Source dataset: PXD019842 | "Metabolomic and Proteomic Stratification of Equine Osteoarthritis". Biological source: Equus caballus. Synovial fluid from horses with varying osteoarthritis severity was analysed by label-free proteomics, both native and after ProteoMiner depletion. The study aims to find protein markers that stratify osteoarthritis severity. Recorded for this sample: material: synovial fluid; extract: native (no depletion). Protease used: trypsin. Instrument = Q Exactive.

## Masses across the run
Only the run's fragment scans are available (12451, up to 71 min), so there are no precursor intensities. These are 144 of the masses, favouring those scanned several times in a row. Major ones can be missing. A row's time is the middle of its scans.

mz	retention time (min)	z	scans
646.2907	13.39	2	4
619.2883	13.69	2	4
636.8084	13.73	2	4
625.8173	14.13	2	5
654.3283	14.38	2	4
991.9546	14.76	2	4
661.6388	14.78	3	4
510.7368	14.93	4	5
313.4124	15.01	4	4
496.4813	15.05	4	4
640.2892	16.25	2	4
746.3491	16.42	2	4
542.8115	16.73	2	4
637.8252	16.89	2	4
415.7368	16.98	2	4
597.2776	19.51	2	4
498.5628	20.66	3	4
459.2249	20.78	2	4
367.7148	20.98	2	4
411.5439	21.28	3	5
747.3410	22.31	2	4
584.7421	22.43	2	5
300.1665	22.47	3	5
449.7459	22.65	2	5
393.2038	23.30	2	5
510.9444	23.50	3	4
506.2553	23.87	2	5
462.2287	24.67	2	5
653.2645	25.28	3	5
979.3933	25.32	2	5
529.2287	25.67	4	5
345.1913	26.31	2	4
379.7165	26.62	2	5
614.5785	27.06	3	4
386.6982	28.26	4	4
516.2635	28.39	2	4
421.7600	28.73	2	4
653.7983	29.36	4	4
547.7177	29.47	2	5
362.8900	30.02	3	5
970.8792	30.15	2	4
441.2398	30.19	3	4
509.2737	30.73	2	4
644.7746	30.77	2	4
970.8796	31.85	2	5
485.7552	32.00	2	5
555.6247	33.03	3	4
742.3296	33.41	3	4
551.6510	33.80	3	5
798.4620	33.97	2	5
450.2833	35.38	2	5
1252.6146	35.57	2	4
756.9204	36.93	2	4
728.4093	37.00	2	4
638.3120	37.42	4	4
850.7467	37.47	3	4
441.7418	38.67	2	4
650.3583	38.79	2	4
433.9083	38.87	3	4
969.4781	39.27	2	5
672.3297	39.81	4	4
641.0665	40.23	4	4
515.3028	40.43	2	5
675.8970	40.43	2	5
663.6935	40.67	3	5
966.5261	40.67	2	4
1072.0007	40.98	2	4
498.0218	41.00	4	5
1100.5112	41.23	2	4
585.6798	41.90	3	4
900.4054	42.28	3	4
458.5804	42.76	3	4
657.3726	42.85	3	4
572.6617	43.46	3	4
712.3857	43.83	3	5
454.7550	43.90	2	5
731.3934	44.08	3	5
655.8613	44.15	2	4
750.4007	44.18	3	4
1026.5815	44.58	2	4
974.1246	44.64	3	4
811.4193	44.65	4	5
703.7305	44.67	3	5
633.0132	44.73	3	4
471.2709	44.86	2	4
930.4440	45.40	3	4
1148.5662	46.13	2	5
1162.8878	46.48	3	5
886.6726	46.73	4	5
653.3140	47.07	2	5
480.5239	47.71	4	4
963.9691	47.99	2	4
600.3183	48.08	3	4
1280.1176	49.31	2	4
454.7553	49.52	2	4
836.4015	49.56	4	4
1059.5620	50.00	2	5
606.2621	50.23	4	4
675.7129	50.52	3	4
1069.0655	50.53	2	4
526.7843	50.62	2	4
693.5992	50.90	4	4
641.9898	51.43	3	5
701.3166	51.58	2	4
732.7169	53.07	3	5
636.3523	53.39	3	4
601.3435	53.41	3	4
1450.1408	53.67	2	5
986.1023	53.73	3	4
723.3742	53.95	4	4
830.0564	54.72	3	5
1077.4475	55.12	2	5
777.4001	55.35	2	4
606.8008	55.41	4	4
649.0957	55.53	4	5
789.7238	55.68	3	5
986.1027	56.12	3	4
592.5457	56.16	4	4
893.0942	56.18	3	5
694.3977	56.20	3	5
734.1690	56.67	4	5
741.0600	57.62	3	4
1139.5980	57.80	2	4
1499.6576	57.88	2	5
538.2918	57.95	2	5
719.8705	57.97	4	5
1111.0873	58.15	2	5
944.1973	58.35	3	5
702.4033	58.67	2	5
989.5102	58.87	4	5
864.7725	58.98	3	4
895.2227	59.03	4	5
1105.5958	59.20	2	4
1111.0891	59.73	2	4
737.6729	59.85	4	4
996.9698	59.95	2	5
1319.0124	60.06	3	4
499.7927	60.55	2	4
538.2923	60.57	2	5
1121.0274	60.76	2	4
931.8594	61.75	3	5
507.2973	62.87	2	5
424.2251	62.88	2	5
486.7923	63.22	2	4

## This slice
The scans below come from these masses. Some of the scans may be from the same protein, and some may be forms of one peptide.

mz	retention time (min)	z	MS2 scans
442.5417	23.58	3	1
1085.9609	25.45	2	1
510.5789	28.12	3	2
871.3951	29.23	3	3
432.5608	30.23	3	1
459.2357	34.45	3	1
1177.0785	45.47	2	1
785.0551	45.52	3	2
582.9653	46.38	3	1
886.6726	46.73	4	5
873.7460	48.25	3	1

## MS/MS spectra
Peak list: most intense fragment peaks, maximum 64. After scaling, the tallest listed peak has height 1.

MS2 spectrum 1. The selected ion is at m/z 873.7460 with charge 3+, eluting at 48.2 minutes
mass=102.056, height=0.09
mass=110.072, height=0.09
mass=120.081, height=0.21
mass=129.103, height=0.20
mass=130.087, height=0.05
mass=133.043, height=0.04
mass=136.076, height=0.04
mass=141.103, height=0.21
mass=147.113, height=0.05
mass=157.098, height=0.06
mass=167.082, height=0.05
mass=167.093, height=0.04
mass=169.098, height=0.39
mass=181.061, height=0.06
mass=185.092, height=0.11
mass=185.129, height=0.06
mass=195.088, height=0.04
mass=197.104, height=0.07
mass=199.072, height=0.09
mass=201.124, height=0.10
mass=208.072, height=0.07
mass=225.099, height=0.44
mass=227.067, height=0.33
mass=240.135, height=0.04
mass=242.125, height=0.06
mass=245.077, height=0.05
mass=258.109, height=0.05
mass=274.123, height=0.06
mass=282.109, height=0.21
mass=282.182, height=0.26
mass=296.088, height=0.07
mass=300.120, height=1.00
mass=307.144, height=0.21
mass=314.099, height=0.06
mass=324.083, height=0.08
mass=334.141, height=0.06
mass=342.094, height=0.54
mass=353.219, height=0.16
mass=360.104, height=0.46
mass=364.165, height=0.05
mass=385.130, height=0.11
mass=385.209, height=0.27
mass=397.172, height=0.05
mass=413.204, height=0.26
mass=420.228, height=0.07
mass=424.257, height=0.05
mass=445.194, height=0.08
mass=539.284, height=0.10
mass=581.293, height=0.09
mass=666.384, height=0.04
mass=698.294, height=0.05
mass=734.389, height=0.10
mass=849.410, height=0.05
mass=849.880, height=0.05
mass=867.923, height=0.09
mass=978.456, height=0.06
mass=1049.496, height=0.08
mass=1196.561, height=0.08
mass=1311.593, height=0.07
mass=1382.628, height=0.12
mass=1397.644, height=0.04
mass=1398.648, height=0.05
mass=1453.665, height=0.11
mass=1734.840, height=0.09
Best match: EDDLPSDLPALAADFAEDK[Carbamidomethyl]EIC[Carbamidomethyl]K (prob. 45%); else EDDLPSDLPALAADFAEDKE[Carbamidomethyl]IC[Carbamidomethyl]K (prob. 30%)
Localization is not certain.
Protein: Albumin (ALB, P35747), if the peptide is right
Peak labels (first sequence): 147.113 y1+, 307.144 y2+, 420.228 y3+, 734.389 y5+, 849.410 y6+, 978.456 y7+, 1049.496 y8+, 1196.561 y9+, 1311.593 y10+, 1382.628 y11+, 1453.665 y12+, 1734.840 y15+, 867.923 y15++, 245.077 b2+, 360.104 b3+, 129.103 y1-H2O+, 130.087 y1-NH3+, 227.067 b2-H2O+, 342.094 b3-H2O+, 102.056 a1+, 258.109 int. AAD, 282.109 int. PSD-H2O, 282.182 int. LPA, 300.120 int. PSD, 334.141 int. ADF, 353.219 int. PALA, 413.204 int. DLPS, 424.257 int. PALAA, 539.284 int. PALAAD, 581.293 int. PSDLPA, 120.081 imm F, 133.043 imm C(cam)

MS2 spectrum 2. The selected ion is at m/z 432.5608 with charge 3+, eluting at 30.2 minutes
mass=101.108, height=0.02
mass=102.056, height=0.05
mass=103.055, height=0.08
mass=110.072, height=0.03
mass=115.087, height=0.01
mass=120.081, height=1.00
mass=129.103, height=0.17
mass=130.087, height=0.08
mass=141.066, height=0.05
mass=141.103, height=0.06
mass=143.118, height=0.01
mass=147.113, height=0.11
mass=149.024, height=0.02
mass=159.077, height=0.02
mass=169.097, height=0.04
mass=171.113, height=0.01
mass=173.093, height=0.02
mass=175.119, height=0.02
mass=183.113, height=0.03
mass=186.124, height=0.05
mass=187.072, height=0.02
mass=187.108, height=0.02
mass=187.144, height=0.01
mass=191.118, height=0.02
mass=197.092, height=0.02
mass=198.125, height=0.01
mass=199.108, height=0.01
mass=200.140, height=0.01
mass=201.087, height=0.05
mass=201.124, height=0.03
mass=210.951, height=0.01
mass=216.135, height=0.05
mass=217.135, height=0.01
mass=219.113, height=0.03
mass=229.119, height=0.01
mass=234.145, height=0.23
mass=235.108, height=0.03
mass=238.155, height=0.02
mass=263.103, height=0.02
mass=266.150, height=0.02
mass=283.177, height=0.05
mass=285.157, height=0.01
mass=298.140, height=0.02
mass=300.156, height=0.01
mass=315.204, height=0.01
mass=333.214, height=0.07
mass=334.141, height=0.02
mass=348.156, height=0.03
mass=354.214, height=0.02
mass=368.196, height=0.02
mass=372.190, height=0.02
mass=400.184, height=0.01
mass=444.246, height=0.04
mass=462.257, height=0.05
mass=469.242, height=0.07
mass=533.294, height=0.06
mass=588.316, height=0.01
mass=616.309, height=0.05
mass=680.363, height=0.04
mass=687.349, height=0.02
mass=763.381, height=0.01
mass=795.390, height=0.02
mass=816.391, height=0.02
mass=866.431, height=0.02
Best match: [Carbamidomethyl]-FPKADFAEVSK (prob. 65%); else FPK[Carbamidomethyl]ADFAEVSK (prob. 5%)
Localization is not certain.
Protein: Albumin (ALB, P35747), if the peptide is right
Peak labels (first sequence): 147.113 y1+, 234.145 y2+, 333.214 y3+, 462.257 y4+, 533.294 y5+, 680.363 y6+, 795.390 y7+, 866.431 y8+, 616.309 b5+, 763.381 b6+, 129.103 y1-H2O+, 130.087 y1-NH3+, 216.135 y2-H2O+, 315.204 y3-H2O+, 444.246 y4-H2O+, 588.316 a5+, 159.077 int. AD-CO, 169.097 int. VS-H2O, 173.093 int. AE-CO, 187.072 int. AD, 187.108 int. VS, 191.118 int. FA-CO, 200.140 int. KA, 201.087 int. AE, 201.124 int. EV-CO, 219.113 int. FA, 229.119 int. EV, 235.108 int. DF-CO, 263.103 int. DF, 300.156 int. AEV, 334.141 int. ADF, 348.156 int. FAE, 101.108 imm K, 102.056 imm E, 120.081 imm F

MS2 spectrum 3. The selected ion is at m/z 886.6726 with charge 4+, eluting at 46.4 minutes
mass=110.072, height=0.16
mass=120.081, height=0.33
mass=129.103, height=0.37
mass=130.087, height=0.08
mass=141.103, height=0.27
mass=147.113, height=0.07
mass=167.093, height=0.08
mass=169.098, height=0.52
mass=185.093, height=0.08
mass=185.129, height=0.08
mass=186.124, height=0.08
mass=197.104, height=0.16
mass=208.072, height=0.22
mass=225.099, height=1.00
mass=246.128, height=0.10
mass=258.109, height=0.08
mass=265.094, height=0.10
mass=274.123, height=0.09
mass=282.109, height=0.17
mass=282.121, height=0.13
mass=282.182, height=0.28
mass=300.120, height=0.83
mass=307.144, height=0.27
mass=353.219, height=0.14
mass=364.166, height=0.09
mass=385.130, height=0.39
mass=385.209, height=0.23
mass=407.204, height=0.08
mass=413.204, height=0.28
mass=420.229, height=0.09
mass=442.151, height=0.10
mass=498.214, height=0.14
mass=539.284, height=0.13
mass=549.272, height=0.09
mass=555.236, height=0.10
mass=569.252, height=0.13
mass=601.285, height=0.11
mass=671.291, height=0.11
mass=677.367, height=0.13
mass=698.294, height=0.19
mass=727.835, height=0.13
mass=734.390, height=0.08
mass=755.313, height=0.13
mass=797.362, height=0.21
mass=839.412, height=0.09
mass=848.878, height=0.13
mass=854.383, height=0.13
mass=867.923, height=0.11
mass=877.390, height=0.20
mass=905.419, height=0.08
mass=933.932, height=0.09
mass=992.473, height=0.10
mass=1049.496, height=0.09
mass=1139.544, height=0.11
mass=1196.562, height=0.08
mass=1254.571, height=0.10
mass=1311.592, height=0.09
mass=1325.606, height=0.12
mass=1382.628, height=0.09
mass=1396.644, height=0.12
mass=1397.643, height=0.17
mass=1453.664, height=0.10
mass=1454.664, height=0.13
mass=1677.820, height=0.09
Best match: SHC[Carbamidomethyl]IAEVK[Carbamidomethyl]EDDLPSDLPALAADFAEDKEIC[Carbamidomethyl]K (prob. 25%); else SHC[Carbamidomethyl]IAEVKE[Carbamidomethyl]DDLPSDLPALAADFAEDKEIC[Carbamidomethyl]K (prob. 15%); else SHC[Carbamidomethyl]IAE[Carbamidomethyl]VKEDDLPSDLPALAADFAEDKEIC[Carbamidomethyl]K (prob. 10%); else SHC[Carbamidomethyl]IAEVKED[Carbamidomethyl]DLPSDLPALAADFAEDKEIC[Carbamidomethyl]K (prob. 10%)
Localization is not certain.
Protein: Albumin (ALB, P35747), if the peptide is right
Peak labels (first sequence): 147.113 y1+, 307.144 y2+, 420.229 y3+, 549.272 y4+, 677.367 y5+, 992.473 y8+, 1139.544 y9+, 1254.571 y10+, 1325.606 y11+, 1396.644 y12+, 1677.820 y15+, 839.412 y15++, 225.099 b2+, 385.130 b3+, 498.214 b4+, 569.252 b5+, 698.294 b6+, 797.362 b7+, 671.291 b11++, 1454.664 b12+, 727.835 b12++, 877.390 b15++, 933.932 b16++, 129.103 y1-H2O+, 130.087 y1-NH3+, 197.104 a2+, 141.103 int. PA-CO, 169.098 int. PA, 185.093 int. PS, 185.129 int. IA, 246.128 int. C[Carbamidomethyl]I-CO, 258.109 int. AAD, 274.123 int. C[Carbamidomethyl]I, 282.109 int. PSD-H2O, 282.182 int. LPA, 300.120 int. PSD, 353.219 int. PALA, 413.204 int. DLPS, 539.284 int. PALAAD, 110.072 imm H, 120.081 imm F, 1397.643 y12+ M+1

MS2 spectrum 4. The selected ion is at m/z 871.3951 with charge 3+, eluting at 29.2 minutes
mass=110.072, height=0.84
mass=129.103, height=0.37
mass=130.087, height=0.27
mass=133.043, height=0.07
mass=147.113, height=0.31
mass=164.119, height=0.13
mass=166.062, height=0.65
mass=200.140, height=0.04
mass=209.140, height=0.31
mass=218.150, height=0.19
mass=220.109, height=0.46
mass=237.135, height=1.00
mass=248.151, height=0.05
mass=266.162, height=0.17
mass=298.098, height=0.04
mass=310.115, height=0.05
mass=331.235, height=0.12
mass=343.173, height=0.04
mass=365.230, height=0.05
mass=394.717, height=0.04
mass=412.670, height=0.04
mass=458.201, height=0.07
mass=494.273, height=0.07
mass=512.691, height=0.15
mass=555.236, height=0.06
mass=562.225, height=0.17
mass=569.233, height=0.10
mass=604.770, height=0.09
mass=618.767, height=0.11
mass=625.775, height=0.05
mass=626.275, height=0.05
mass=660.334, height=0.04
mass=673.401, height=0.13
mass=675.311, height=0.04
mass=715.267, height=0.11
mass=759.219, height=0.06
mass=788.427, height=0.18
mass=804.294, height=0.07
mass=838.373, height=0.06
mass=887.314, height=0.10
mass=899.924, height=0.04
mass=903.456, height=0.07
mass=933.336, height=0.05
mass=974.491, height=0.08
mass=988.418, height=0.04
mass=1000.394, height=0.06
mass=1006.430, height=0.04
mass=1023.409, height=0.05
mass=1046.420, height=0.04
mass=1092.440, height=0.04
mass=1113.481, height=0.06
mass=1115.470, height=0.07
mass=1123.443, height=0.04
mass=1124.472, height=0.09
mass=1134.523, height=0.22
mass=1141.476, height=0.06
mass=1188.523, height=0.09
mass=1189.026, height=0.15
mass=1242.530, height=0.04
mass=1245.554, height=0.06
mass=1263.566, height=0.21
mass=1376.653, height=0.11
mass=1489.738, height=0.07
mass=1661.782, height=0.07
Best match: VHKEC[Carbamidomethyl]C[Carbamidomethyl]HGDLLEC[Carbamidomethyl]ADDRADLAK (prob. 99%)
Protein: Albumin (ALB, P35747)
Peak labels: 147.113 y1+, 218.150 y2+, 331.235 y3+, 673.401 y6+, 788.427 y7+, 394.717 y7++, 903.456 y8+, 974.491 y9+, 1134.523 y10+, 1263.566 y11+, 1376.653 y12+, 1489.738 y13+, 1661.782 y15+, 899.924 y16++, 1124.472 y19++, 1188.523 y20++, 838.373 y21+++, 237.135 b2+, 365.230 b3+, 494.273 b4+, 1123.443 b9+, 562.225 b9++, 618.767 b10++, 675.311 b11++, 1141.476 b19++, 129.103 y1-H2O+, 130.087 y1-NH3+, 200.140 y2-H2O+, 1245.554 y11-H2O+, 1115.470 y19-H2O++, 209.140 a2+, 266.162 int. HK, 298.098 int. C[Carbamidomethyl]H, 310.115 int. HGD, 343.173 int. DRA, 458.201 int. ADDR, 555.236 int. HKEC[Carbamidomethyl], 110.072 imm H, 133.043 imm C(cam), 1189.026 y20++ M+1

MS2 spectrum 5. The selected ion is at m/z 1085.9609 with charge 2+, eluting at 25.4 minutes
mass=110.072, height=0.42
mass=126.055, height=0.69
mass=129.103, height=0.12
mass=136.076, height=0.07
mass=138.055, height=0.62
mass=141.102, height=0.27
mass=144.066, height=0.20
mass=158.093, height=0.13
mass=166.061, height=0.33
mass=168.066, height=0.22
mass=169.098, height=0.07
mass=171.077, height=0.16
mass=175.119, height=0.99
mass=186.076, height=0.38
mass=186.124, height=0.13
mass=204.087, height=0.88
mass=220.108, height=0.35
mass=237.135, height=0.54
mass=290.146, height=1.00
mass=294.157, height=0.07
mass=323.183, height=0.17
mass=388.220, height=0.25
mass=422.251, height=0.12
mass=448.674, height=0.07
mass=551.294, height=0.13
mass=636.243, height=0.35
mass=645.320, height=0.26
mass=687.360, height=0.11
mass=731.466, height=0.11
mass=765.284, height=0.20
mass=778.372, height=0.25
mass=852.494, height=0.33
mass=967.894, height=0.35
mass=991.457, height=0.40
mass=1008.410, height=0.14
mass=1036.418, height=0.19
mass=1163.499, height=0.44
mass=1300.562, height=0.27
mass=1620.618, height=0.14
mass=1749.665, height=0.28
Best match: VHK[Carbamidomethyl]EC[Carbamidomethyl]C[Carbamidomethyl]HGDLLEC[Carbamidomethyl]ADDR (prob. 75%)
Protein: Albumin (ALB, P35747), if the peptide is right
Peak labels: 175.119 y1+, 290.146 y2+, 636.243 y5+, 765.284 y6+, 991.457 y8+, 1163.499 y10+, 1300.562 y11+, 1620.618 y13+, 1749.665 y14+, 967.894 y15++, 1036.418 y16++, 237.135 b2+, 422.251 b3+, 551.294 b4+, 1008.410 b7+, 158.093 y1-NH3+, 323.183 int. HK[Carbamidomethyl], 110.072 imm H

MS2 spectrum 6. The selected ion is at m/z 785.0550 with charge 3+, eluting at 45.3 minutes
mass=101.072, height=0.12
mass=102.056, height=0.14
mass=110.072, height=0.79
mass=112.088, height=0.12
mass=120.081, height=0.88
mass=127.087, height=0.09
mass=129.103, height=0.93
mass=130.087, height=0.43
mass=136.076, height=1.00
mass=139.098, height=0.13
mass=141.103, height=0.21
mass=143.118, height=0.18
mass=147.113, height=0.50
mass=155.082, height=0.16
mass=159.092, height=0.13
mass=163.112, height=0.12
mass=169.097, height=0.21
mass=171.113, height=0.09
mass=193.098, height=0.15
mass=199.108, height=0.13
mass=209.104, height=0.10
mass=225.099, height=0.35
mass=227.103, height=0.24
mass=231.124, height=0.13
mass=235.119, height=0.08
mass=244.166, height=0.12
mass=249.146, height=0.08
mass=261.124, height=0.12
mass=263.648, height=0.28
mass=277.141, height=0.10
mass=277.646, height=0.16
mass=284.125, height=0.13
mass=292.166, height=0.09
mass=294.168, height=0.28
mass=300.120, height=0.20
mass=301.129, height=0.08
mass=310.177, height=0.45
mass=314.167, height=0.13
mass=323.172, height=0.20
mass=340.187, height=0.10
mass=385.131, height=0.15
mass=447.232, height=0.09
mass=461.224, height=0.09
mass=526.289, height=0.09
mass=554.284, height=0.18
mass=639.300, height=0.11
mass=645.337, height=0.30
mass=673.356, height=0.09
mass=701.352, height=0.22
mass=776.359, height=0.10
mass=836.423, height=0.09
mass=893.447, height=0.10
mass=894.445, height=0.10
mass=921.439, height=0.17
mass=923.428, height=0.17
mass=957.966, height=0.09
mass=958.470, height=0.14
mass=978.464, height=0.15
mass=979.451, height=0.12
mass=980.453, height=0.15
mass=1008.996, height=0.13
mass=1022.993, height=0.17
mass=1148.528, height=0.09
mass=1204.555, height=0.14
Best match: RHPYFYGPE[Carbamidomethyl]LLFHAEEYK (prob. 55%)
Protein: Albumin (ALB, P35747), if the peptide is right
Peak labels: 147.113 y1+, 310.177 y2+, 639.300 y5+, 776.359 y6+, 923.428 y7+, 294.168 b2+, 554.284 b4+, 277.646 b4++, 701.352 b5+, 921.439 b7+, 461.224 b7++, 1204.555 b9+, 893.447 b14++, 957.966 b15++, 129.103 y1-H2O+, 130.087 y1-NH3+, 292.166 y2-H2O+, 277.141 b2-NH3+, 526.289 a4+, 673.356 a5+, 127.087 int. GP-CO, 155.082 int. GP, 209.104 int. HA, 235.119 int. HP, 261.124 int. PY, 284.125 int. PE[Carbamidomethyl], 102.056 imm E, 110.072 imm H, 112.088 imm R-NH3, 120.081 imm F, 136.076 imm Y, 958.470 b15++ M+1

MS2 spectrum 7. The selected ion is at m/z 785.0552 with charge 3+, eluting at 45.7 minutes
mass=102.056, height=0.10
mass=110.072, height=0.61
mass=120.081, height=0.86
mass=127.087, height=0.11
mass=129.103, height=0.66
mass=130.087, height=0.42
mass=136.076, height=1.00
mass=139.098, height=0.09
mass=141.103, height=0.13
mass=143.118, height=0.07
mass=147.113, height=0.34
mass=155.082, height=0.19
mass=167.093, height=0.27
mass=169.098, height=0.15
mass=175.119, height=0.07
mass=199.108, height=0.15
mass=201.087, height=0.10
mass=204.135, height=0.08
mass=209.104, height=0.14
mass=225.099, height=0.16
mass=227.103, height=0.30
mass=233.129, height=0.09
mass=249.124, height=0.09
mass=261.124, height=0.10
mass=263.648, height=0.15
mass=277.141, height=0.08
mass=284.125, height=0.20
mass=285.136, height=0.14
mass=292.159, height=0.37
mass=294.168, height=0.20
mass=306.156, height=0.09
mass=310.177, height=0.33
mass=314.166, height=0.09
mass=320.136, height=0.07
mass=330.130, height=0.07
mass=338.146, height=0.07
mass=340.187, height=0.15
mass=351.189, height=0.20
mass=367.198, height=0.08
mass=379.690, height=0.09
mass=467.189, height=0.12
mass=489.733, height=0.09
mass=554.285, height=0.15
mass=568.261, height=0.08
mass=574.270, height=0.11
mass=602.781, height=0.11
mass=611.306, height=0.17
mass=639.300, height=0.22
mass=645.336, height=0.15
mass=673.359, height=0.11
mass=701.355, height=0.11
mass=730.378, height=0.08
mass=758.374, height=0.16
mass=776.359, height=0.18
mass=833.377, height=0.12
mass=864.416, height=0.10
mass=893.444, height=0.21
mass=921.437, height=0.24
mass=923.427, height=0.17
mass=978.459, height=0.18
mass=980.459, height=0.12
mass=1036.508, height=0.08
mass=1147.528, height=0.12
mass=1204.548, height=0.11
Best match: [Carbamidomethyl]-RHPYFYGPELLFHAEEYK (prob. 40%); else RH[Carbamidomethyl]PYFYGPELLFHAEEYK (prob. 30%)
Localization is not certain.
Protein: Albumin (ALB, P35747), if the peptide is right
Peak labels (first sequence): 147.113 y1+, 310.177 y2+, 568.261 y4+, 639.300 y5+, 776.359 y6+, 923.427 y7+, 1036.508 y8+, 351.189 b2+, 611.306 b4+, 306.156 b4++, 758.374 b5+, 379.690 b5++, 921.437 b6+, 978.459 b7+, 489.733 b7++, 1204.548 b9+, 602.781 b9++, 893.444 b14++, 129.103 y1-H2O+, 130.087 y1-NH3+, 167.093 b2-H2O++, 730.378 a5+, 127.087 int. GP-CO, 155.082 int. GP, 199.108 int. PE-CO, 201.087 int. AE, 209.104 int. HA, 227.103 int. PE, 233.129 int. PY-CO, 261.124 int. PY, 284.125 int. GPE, 285.136 int. FH, 320.136 int. HAE-H2O, 330.130 int. AEE, 338.146 int. HAE, 340.187 int. PEL, 467.189 int. HAEE, 102.056 imm E, 110.072 imm H, 120.081 imm F, 136.076 imm Y

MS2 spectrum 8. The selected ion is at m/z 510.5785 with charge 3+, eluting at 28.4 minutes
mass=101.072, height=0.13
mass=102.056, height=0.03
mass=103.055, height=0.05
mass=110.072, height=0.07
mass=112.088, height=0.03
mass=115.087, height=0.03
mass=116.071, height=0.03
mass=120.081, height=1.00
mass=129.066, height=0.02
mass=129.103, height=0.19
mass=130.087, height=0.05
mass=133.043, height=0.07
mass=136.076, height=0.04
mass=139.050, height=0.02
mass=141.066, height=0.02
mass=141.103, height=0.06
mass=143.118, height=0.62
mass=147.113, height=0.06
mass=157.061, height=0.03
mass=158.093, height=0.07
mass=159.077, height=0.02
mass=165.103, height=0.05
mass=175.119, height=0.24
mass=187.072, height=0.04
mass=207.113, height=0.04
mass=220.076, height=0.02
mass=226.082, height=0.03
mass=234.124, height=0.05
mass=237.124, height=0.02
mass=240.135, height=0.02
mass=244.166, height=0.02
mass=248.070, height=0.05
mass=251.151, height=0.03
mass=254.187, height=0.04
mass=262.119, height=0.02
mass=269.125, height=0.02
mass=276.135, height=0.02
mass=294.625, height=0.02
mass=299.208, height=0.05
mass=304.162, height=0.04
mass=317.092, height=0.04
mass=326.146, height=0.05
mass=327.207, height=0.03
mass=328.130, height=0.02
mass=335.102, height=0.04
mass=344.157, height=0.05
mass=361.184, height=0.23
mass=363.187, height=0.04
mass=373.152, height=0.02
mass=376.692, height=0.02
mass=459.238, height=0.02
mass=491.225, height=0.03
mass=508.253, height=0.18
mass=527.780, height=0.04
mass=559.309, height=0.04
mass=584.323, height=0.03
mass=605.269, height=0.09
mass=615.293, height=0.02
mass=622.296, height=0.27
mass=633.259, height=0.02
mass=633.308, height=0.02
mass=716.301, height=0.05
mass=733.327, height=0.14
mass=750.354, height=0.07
Best match: [Carbamidomethyl]-LKC[Carbamidomethyl]SSFQNFGER (prob. 60%); else LK[Carbamidomethyl]C[Carbamidomethyl]SSFQNFGER (prob. 10%)
Localization is not certain.
Protein: Albumin (ALB, P35747), if the peptide is right
Peak labels (first sequence): 175.119 y1+, 304.162 y2+, 361.184 y3+, 508.253 y4+, 622.296 y5+, 750.354 y6+, 299.208 b2+, 459.238 b3+, 633.308 b5+, 158.093 y1-NH3+, 344.157 y3-NH3+, 491.225 y4-NH3+, 605.269 y5-NH3+, 733.327 y6-NH3+, 141.103 b2-H2O++, 615.293 b5-H2O+, 143.118 a1+, 159.077 int. GE-CO, 187.072 int. GE, 220.076 int. C[Carbamidomethyl]S-CO, 234.124 int. NF-CO, 248.070 int. C[Carbamidomethyl]S, 262.119 int. NF, 276.135 int. FQ, 317.092 int. C[Carbamidomethyl]SS-H2O, 335.102 int. C[Carbamidomethyl]SS, 101.072 imm Q, 102.056 imm E, 112.088 imm R-NH3, 120.081 imm F, 133.043 imm C(cam)

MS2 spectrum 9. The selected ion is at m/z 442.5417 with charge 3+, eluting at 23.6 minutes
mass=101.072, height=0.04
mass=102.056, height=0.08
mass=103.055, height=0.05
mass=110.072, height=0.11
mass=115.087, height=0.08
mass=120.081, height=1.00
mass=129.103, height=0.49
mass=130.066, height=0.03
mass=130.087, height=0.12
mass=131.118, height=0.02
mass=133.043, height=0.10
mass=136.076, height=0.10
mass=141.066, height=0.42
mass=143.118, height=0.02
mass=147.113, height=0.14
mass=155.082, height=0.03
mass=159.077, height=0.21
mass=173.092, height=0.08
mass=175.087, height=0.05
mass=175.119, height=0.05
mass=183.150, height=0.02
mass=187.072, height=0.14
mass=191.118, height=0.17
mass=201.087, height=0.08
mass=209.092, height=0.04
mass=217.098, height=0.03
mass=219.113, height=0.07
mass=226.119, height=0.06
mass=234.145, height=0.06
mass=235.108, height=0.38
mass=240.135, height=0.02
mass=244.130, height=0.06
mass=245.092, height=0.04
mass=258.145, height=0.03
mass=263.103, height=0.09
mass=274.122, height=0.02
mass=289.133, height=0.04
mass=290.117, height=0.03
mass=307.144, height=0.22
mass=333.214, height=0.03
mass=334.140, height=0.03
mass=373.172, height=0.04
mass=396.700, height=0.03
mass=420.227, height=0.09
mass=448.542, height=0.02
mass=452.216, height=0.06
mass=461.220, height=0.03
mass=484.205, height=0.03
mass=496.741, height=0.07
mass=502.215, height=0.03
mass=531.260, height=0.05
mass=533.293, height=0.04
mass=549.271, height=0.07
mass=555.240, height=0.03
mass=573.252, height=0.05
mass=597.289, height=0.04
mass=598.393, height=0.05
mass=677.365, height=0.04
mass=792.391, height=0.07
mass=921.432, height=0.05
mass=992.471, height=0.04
Best match: ADFAEDKEIC[Carbamidomethyl]K (prob. 99%)
Protein: Albumin (ALB, P35747)
Peak labels: 147.113 y1+, 307.144 y2+, 420.227 y3+, 549.271 y4+, 677.365 y5+, 792.391 y6+, 396.700 y6++, 921.432 y7+, 461.220 y7++, 992.471 y8+, 496.741 y8++, 187.072 b2+, 334.140 b3+, 129.103 y1-H2O+, 130.087 y1-NH3+, 289.133 y2-H2O+, 290.117 y2-NH3+, 531.260 y4-H2O+, 452.216 y7-H2O++, 159.077 a2+, 173.092 int. AE-CO, 191.118 int. FA-CO, 201.087 int. AE, 219.113 int. FA, 235.108 int. DF-CO, 240.135 int. KE-H2O, 244.130 int. DK, 258.145 int. KE, 263.103 int. DF, 274.122 int. IC[Carbamidomethyl], 373.172 int. EDK, 502.215 int. EDKE, 102.056 imm E, 120.081 imm F, 133.043 imm C(cam)

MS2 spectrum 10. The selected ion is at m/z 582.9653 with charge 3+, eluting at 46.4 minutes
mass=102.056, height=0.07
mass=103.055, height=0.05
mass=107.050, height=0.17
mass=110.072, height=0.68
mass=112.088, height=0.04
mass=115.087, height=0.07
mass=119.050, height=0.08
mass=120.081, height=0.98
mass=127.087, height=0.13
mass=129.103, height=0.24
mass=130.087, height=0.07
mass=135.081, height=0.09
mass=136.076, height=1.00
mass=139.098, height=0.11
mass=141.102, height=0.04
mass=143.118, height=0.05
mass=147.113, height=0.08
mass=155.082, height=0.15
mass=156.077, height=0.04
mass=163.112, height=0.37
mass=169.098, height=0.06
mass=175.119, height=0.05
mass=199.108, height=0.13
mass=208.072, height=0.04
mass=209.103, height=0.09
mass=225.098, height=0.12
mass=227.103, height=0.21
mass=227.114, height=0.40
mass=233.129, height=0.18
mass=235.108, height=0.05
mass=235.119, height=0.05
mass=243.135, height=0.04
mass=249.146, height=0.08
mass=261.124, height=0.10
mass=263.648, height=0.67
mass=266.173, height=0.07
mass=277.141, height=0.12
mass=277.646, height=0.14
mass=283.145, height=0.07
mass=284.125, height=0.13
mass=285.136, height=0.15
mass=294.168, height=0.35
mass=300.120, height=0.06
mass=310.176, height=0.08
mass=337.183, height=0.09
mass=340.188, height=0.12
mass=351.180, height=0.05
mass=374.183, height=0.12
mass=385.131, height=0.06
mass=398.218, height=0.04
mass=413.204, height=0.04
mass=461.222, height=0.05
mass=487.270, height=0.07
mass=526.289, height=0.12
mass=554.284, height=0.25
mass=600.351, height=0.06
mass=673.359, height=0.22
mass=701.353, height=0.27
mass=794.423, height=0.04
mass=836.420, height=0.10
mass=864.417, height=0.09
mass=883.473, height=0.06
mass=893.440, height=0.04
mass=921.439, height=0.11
Best match: RHPYFYGPELLFHA (prob. 99%)
Protein: Albumin (ALB, P35747)
Peak labels: 227.114 y2+, 374.183 y3+, 487.270 y4+, 600.351 y5+, 883.473 y8+, 294.168 b2+, 554.284 b4+, 277.646 b4++, 701.353 b5+, 351.180 b5++, 864.417 b6+, 921.439 b7+, 461.222 b7++, 209.103 y2-H2O+, 277.141 b2-NH3+, 266.173 a2+, 526.289 a4+, 673.359 a5+, 836.420 a6+, 893.440 a7+, 127.087 int. GP-CO, 155.082 int. GP, 199.108 int. PE-CO, 227.103 int. PE, 233.129 int. PY-CO, 235.119 int. HP, 243.135 int. EL, 261.124 int. PY, 284.125 int. GPE, 285.136 int. FH, 340.188 int. PEL, 398.218 int. LFH, 102.056 imm E, 110.072 imm H, 112.088 imm R-NH3, 120.081 imm F, 136.076 imm Y

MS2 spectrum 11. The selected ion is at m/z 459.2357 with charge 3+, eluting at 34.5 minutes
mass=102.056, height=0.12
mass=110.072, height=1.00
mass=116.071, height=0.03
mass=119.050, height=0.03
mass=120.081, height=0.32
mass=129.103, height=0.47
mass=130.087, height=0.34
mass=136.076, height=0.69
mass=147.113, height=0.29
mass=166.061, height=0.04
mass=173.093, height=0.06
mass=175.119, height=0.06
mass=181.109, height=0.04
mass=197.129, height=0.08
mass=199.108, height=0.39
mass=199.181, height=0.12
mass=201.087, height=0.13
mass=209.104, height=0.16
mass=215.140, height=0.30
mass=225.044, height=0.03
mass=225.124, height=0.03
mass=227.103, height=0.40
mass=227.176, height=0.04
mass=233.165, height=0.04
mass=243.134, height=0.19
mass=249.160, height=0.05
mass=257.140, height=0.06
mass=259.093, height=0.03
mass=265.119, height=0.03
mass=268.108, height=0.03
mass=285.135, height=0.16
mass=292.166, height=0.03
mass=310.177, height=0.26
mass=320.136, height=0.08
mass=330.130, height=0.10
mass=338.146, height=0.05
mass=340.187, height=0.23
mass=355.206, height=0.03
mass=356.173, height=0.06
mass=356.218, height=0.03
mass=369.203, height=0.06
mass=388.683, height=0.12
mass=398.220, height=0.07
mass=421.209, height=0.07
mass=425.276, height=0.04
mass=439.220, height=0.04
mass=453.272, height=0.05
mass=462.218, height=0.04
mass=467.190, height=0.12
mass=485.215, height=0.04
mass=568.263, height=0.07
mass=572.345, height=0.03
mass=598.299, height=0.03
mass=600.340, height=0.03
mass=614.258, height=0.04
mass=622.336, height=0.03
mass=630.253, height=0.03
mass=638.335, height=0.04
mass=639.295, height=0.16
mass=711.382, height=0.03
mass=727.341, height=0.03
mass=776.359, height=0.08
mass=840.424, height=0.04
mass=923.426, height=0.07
Best match: PELLFHAEEYK (prob. 99%)
Protein: Albumin (ALB, P35747)
Peak labels: 147.113 y1+, 310.177 y2+, 439.220 y3+, 568.263 y4+, 639.295 y5+, 776.359 y6+, 388.683 y6++, 923.426 y7+, 462.218 y7++, 227.103 b2+, 340.187 b3+, 453.272 b4+, 600.340 b5+, 369.203 b6++, 129.103 y1-H2O+, 130.087 y1-NH3+, 292.166 y2-H2O+, 421.209 y3-H2O+, 199.108 a2+, 425.276 a4+, 572.345 a5+, 173.093 int. AE-CO, 181.109 int. HA-CO, 199.181 int. LL-CO, 201.087 int. AE, 209.104 int. HA, 215.140 int. EL-CO, 225.124 int. EL-H2O, 227.176 int. LL, 243.134 int. EL, 257.140 int. FH-CO, 259.093 int. EE, 285.135 int. FH, 320.136 int. HAE-H2O, 330.130 int. AEE, 338.146 int. HAE, 356.173 int. FHA, 356.218 int. ELL, 398.220 int. LFH, 467.190 int. HAEE, 485.215 int. FHAE, 102.056 imm E, 110.072 imm H, 120.081 imm F, 136.076 imm Y

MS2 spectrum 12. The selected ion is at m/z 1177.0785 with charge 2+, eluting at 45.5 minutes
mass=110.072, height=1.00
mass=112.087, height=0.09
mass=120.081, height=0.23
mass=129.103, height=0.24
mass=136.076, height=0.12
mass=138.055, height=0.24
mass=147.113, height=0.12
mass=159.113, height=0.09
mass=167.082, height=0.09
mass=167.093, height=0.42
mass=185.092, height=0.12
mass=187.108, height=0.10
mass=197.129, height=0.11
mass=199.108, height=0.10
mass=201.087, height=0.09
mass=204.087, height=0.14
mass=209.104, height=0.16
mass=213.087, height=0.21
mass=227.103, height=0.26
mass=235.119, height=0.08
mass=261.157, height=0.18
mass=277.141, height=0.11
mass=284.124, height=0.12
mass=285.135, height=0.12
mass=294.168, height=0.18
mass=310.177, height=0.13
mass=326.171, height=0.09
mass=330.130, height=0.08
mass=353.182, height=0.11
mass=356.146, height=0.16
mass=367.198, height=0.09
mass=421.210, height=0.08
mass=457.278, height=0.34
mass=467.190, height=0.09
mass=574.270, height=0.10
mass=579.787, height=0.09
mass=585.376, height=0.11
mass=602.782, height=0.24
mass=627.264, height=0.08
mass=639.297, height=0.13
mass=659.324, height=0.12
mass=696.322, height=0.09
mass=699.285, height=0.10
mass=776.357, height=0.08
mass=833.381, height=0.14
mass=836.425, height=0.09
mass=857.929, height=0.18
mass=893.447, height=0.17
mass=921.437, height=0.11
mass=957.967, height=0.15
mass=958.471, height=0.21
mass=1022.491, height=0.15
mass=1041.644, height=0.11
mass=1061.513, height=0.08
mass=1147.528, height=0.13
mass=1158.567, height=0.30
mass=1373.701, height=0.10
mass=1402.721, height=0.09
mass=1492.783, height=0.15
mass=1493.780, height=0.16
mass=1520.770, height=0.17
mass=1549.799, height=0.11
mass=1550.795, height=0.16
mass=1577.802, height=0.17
Against scan 10, the neutral mass is about 606.27 Da heavier. Recurring here: scan 10's b2+ and b7+. Moved by the same mass: that scan's y2+ to 833.381 (y6+ here).
Best match: RHPYFYGPELLFH[Carbamidomethyl]AEEYK (prob. 75%)
Protein: Albumin (ALB, P35747), if the peptide is right
Peak labels: 147.113 y1+, 310.177 y2+, 639.297 y5+, 833.381 y6+, 294.168 b2+, 921.437 b7+, 1147.528 b9+, 574.270 b9++, 1373.701 b11+, 1520.770 b12+, 857.929 b13++, 893.447 b14++, 957.967 b15++, 1022.491 b16++, 129.103 y1-H2O+, 421.210 y3-H2O+, 659.324 y10-H2O++, 277.141 b2-NH3+, 1492.783 a12+, 284.124 int. GPE, 330.130 int. AEE, 110.072 imm H, 112.087 imm R-NH3, 120.081 imm F, 136.076 imm Y, 958.471 b15++ M+1, 1493.780 a12+ M+1

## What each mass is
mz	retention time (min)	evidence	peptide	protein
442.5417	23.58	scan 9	ADFAEDKEIC[Carbamidomethyl]K	ALB
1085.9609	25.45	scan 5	VHK[Carbamidomethyl]EC[Carbamidomethyl]C[Carbamidomethyl]HGDLLEC[Carbamidomethyl]ADDR (uncertain)	ALB, if the peptide is right
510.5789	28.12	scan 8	[Carbamidomethyl]-LKC[Carbamidomethyl]SSFQNFGER (uncertain)	ALB, if the peptide is right
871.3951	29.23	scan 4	VHKEC[Carbamidomethyl]C[Carbamidomethyl]HGDLLEC[Carbamidomethyl]ADDRADLAK	ALB
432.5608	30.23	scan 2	[Carbamidomethyl]-FPKADFAEVSK (uncertain)	ALB, if the peptide is right
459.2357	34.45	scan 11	PELLFHAEEYK	ALB
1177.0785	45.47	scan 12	RHPYFYGPELLFH[Carbamidomethyl]AEEYK (uncertain)	ALB, if the peptide is right
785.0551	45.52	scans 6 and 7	RHPYFYGPE[Carbamidomethyl]LLFHAEEYK (uncertain)	ALB, if the peptide is right
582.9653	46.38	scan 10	RHPYFYGPELLFHA	ALB
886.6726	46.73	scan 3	SHC[Carbamidomethyl]IAEVK[Carbamidomethyl]EDDLPSDLPALAADFAEDKEIC[Carbamidomethyl]K (only a guess)	ALB, if the peptide is right
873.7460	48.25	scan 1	EDDLPSDLPALAADFAEDK[Carbamidomethyl]EIC[Carbamidomethyl]K (only a guess)	ALB, if the peptide is right

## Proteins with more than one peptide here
- Scans 4, 9, 10 and 11: 4 peptides of Albumin (ALB, P35747). These scans cover residues 168-185, 264-285 and 330-340 of its 607 residues. Scans 1, 2, 3, 5, 6, 7, 8 and 12 may belong here too.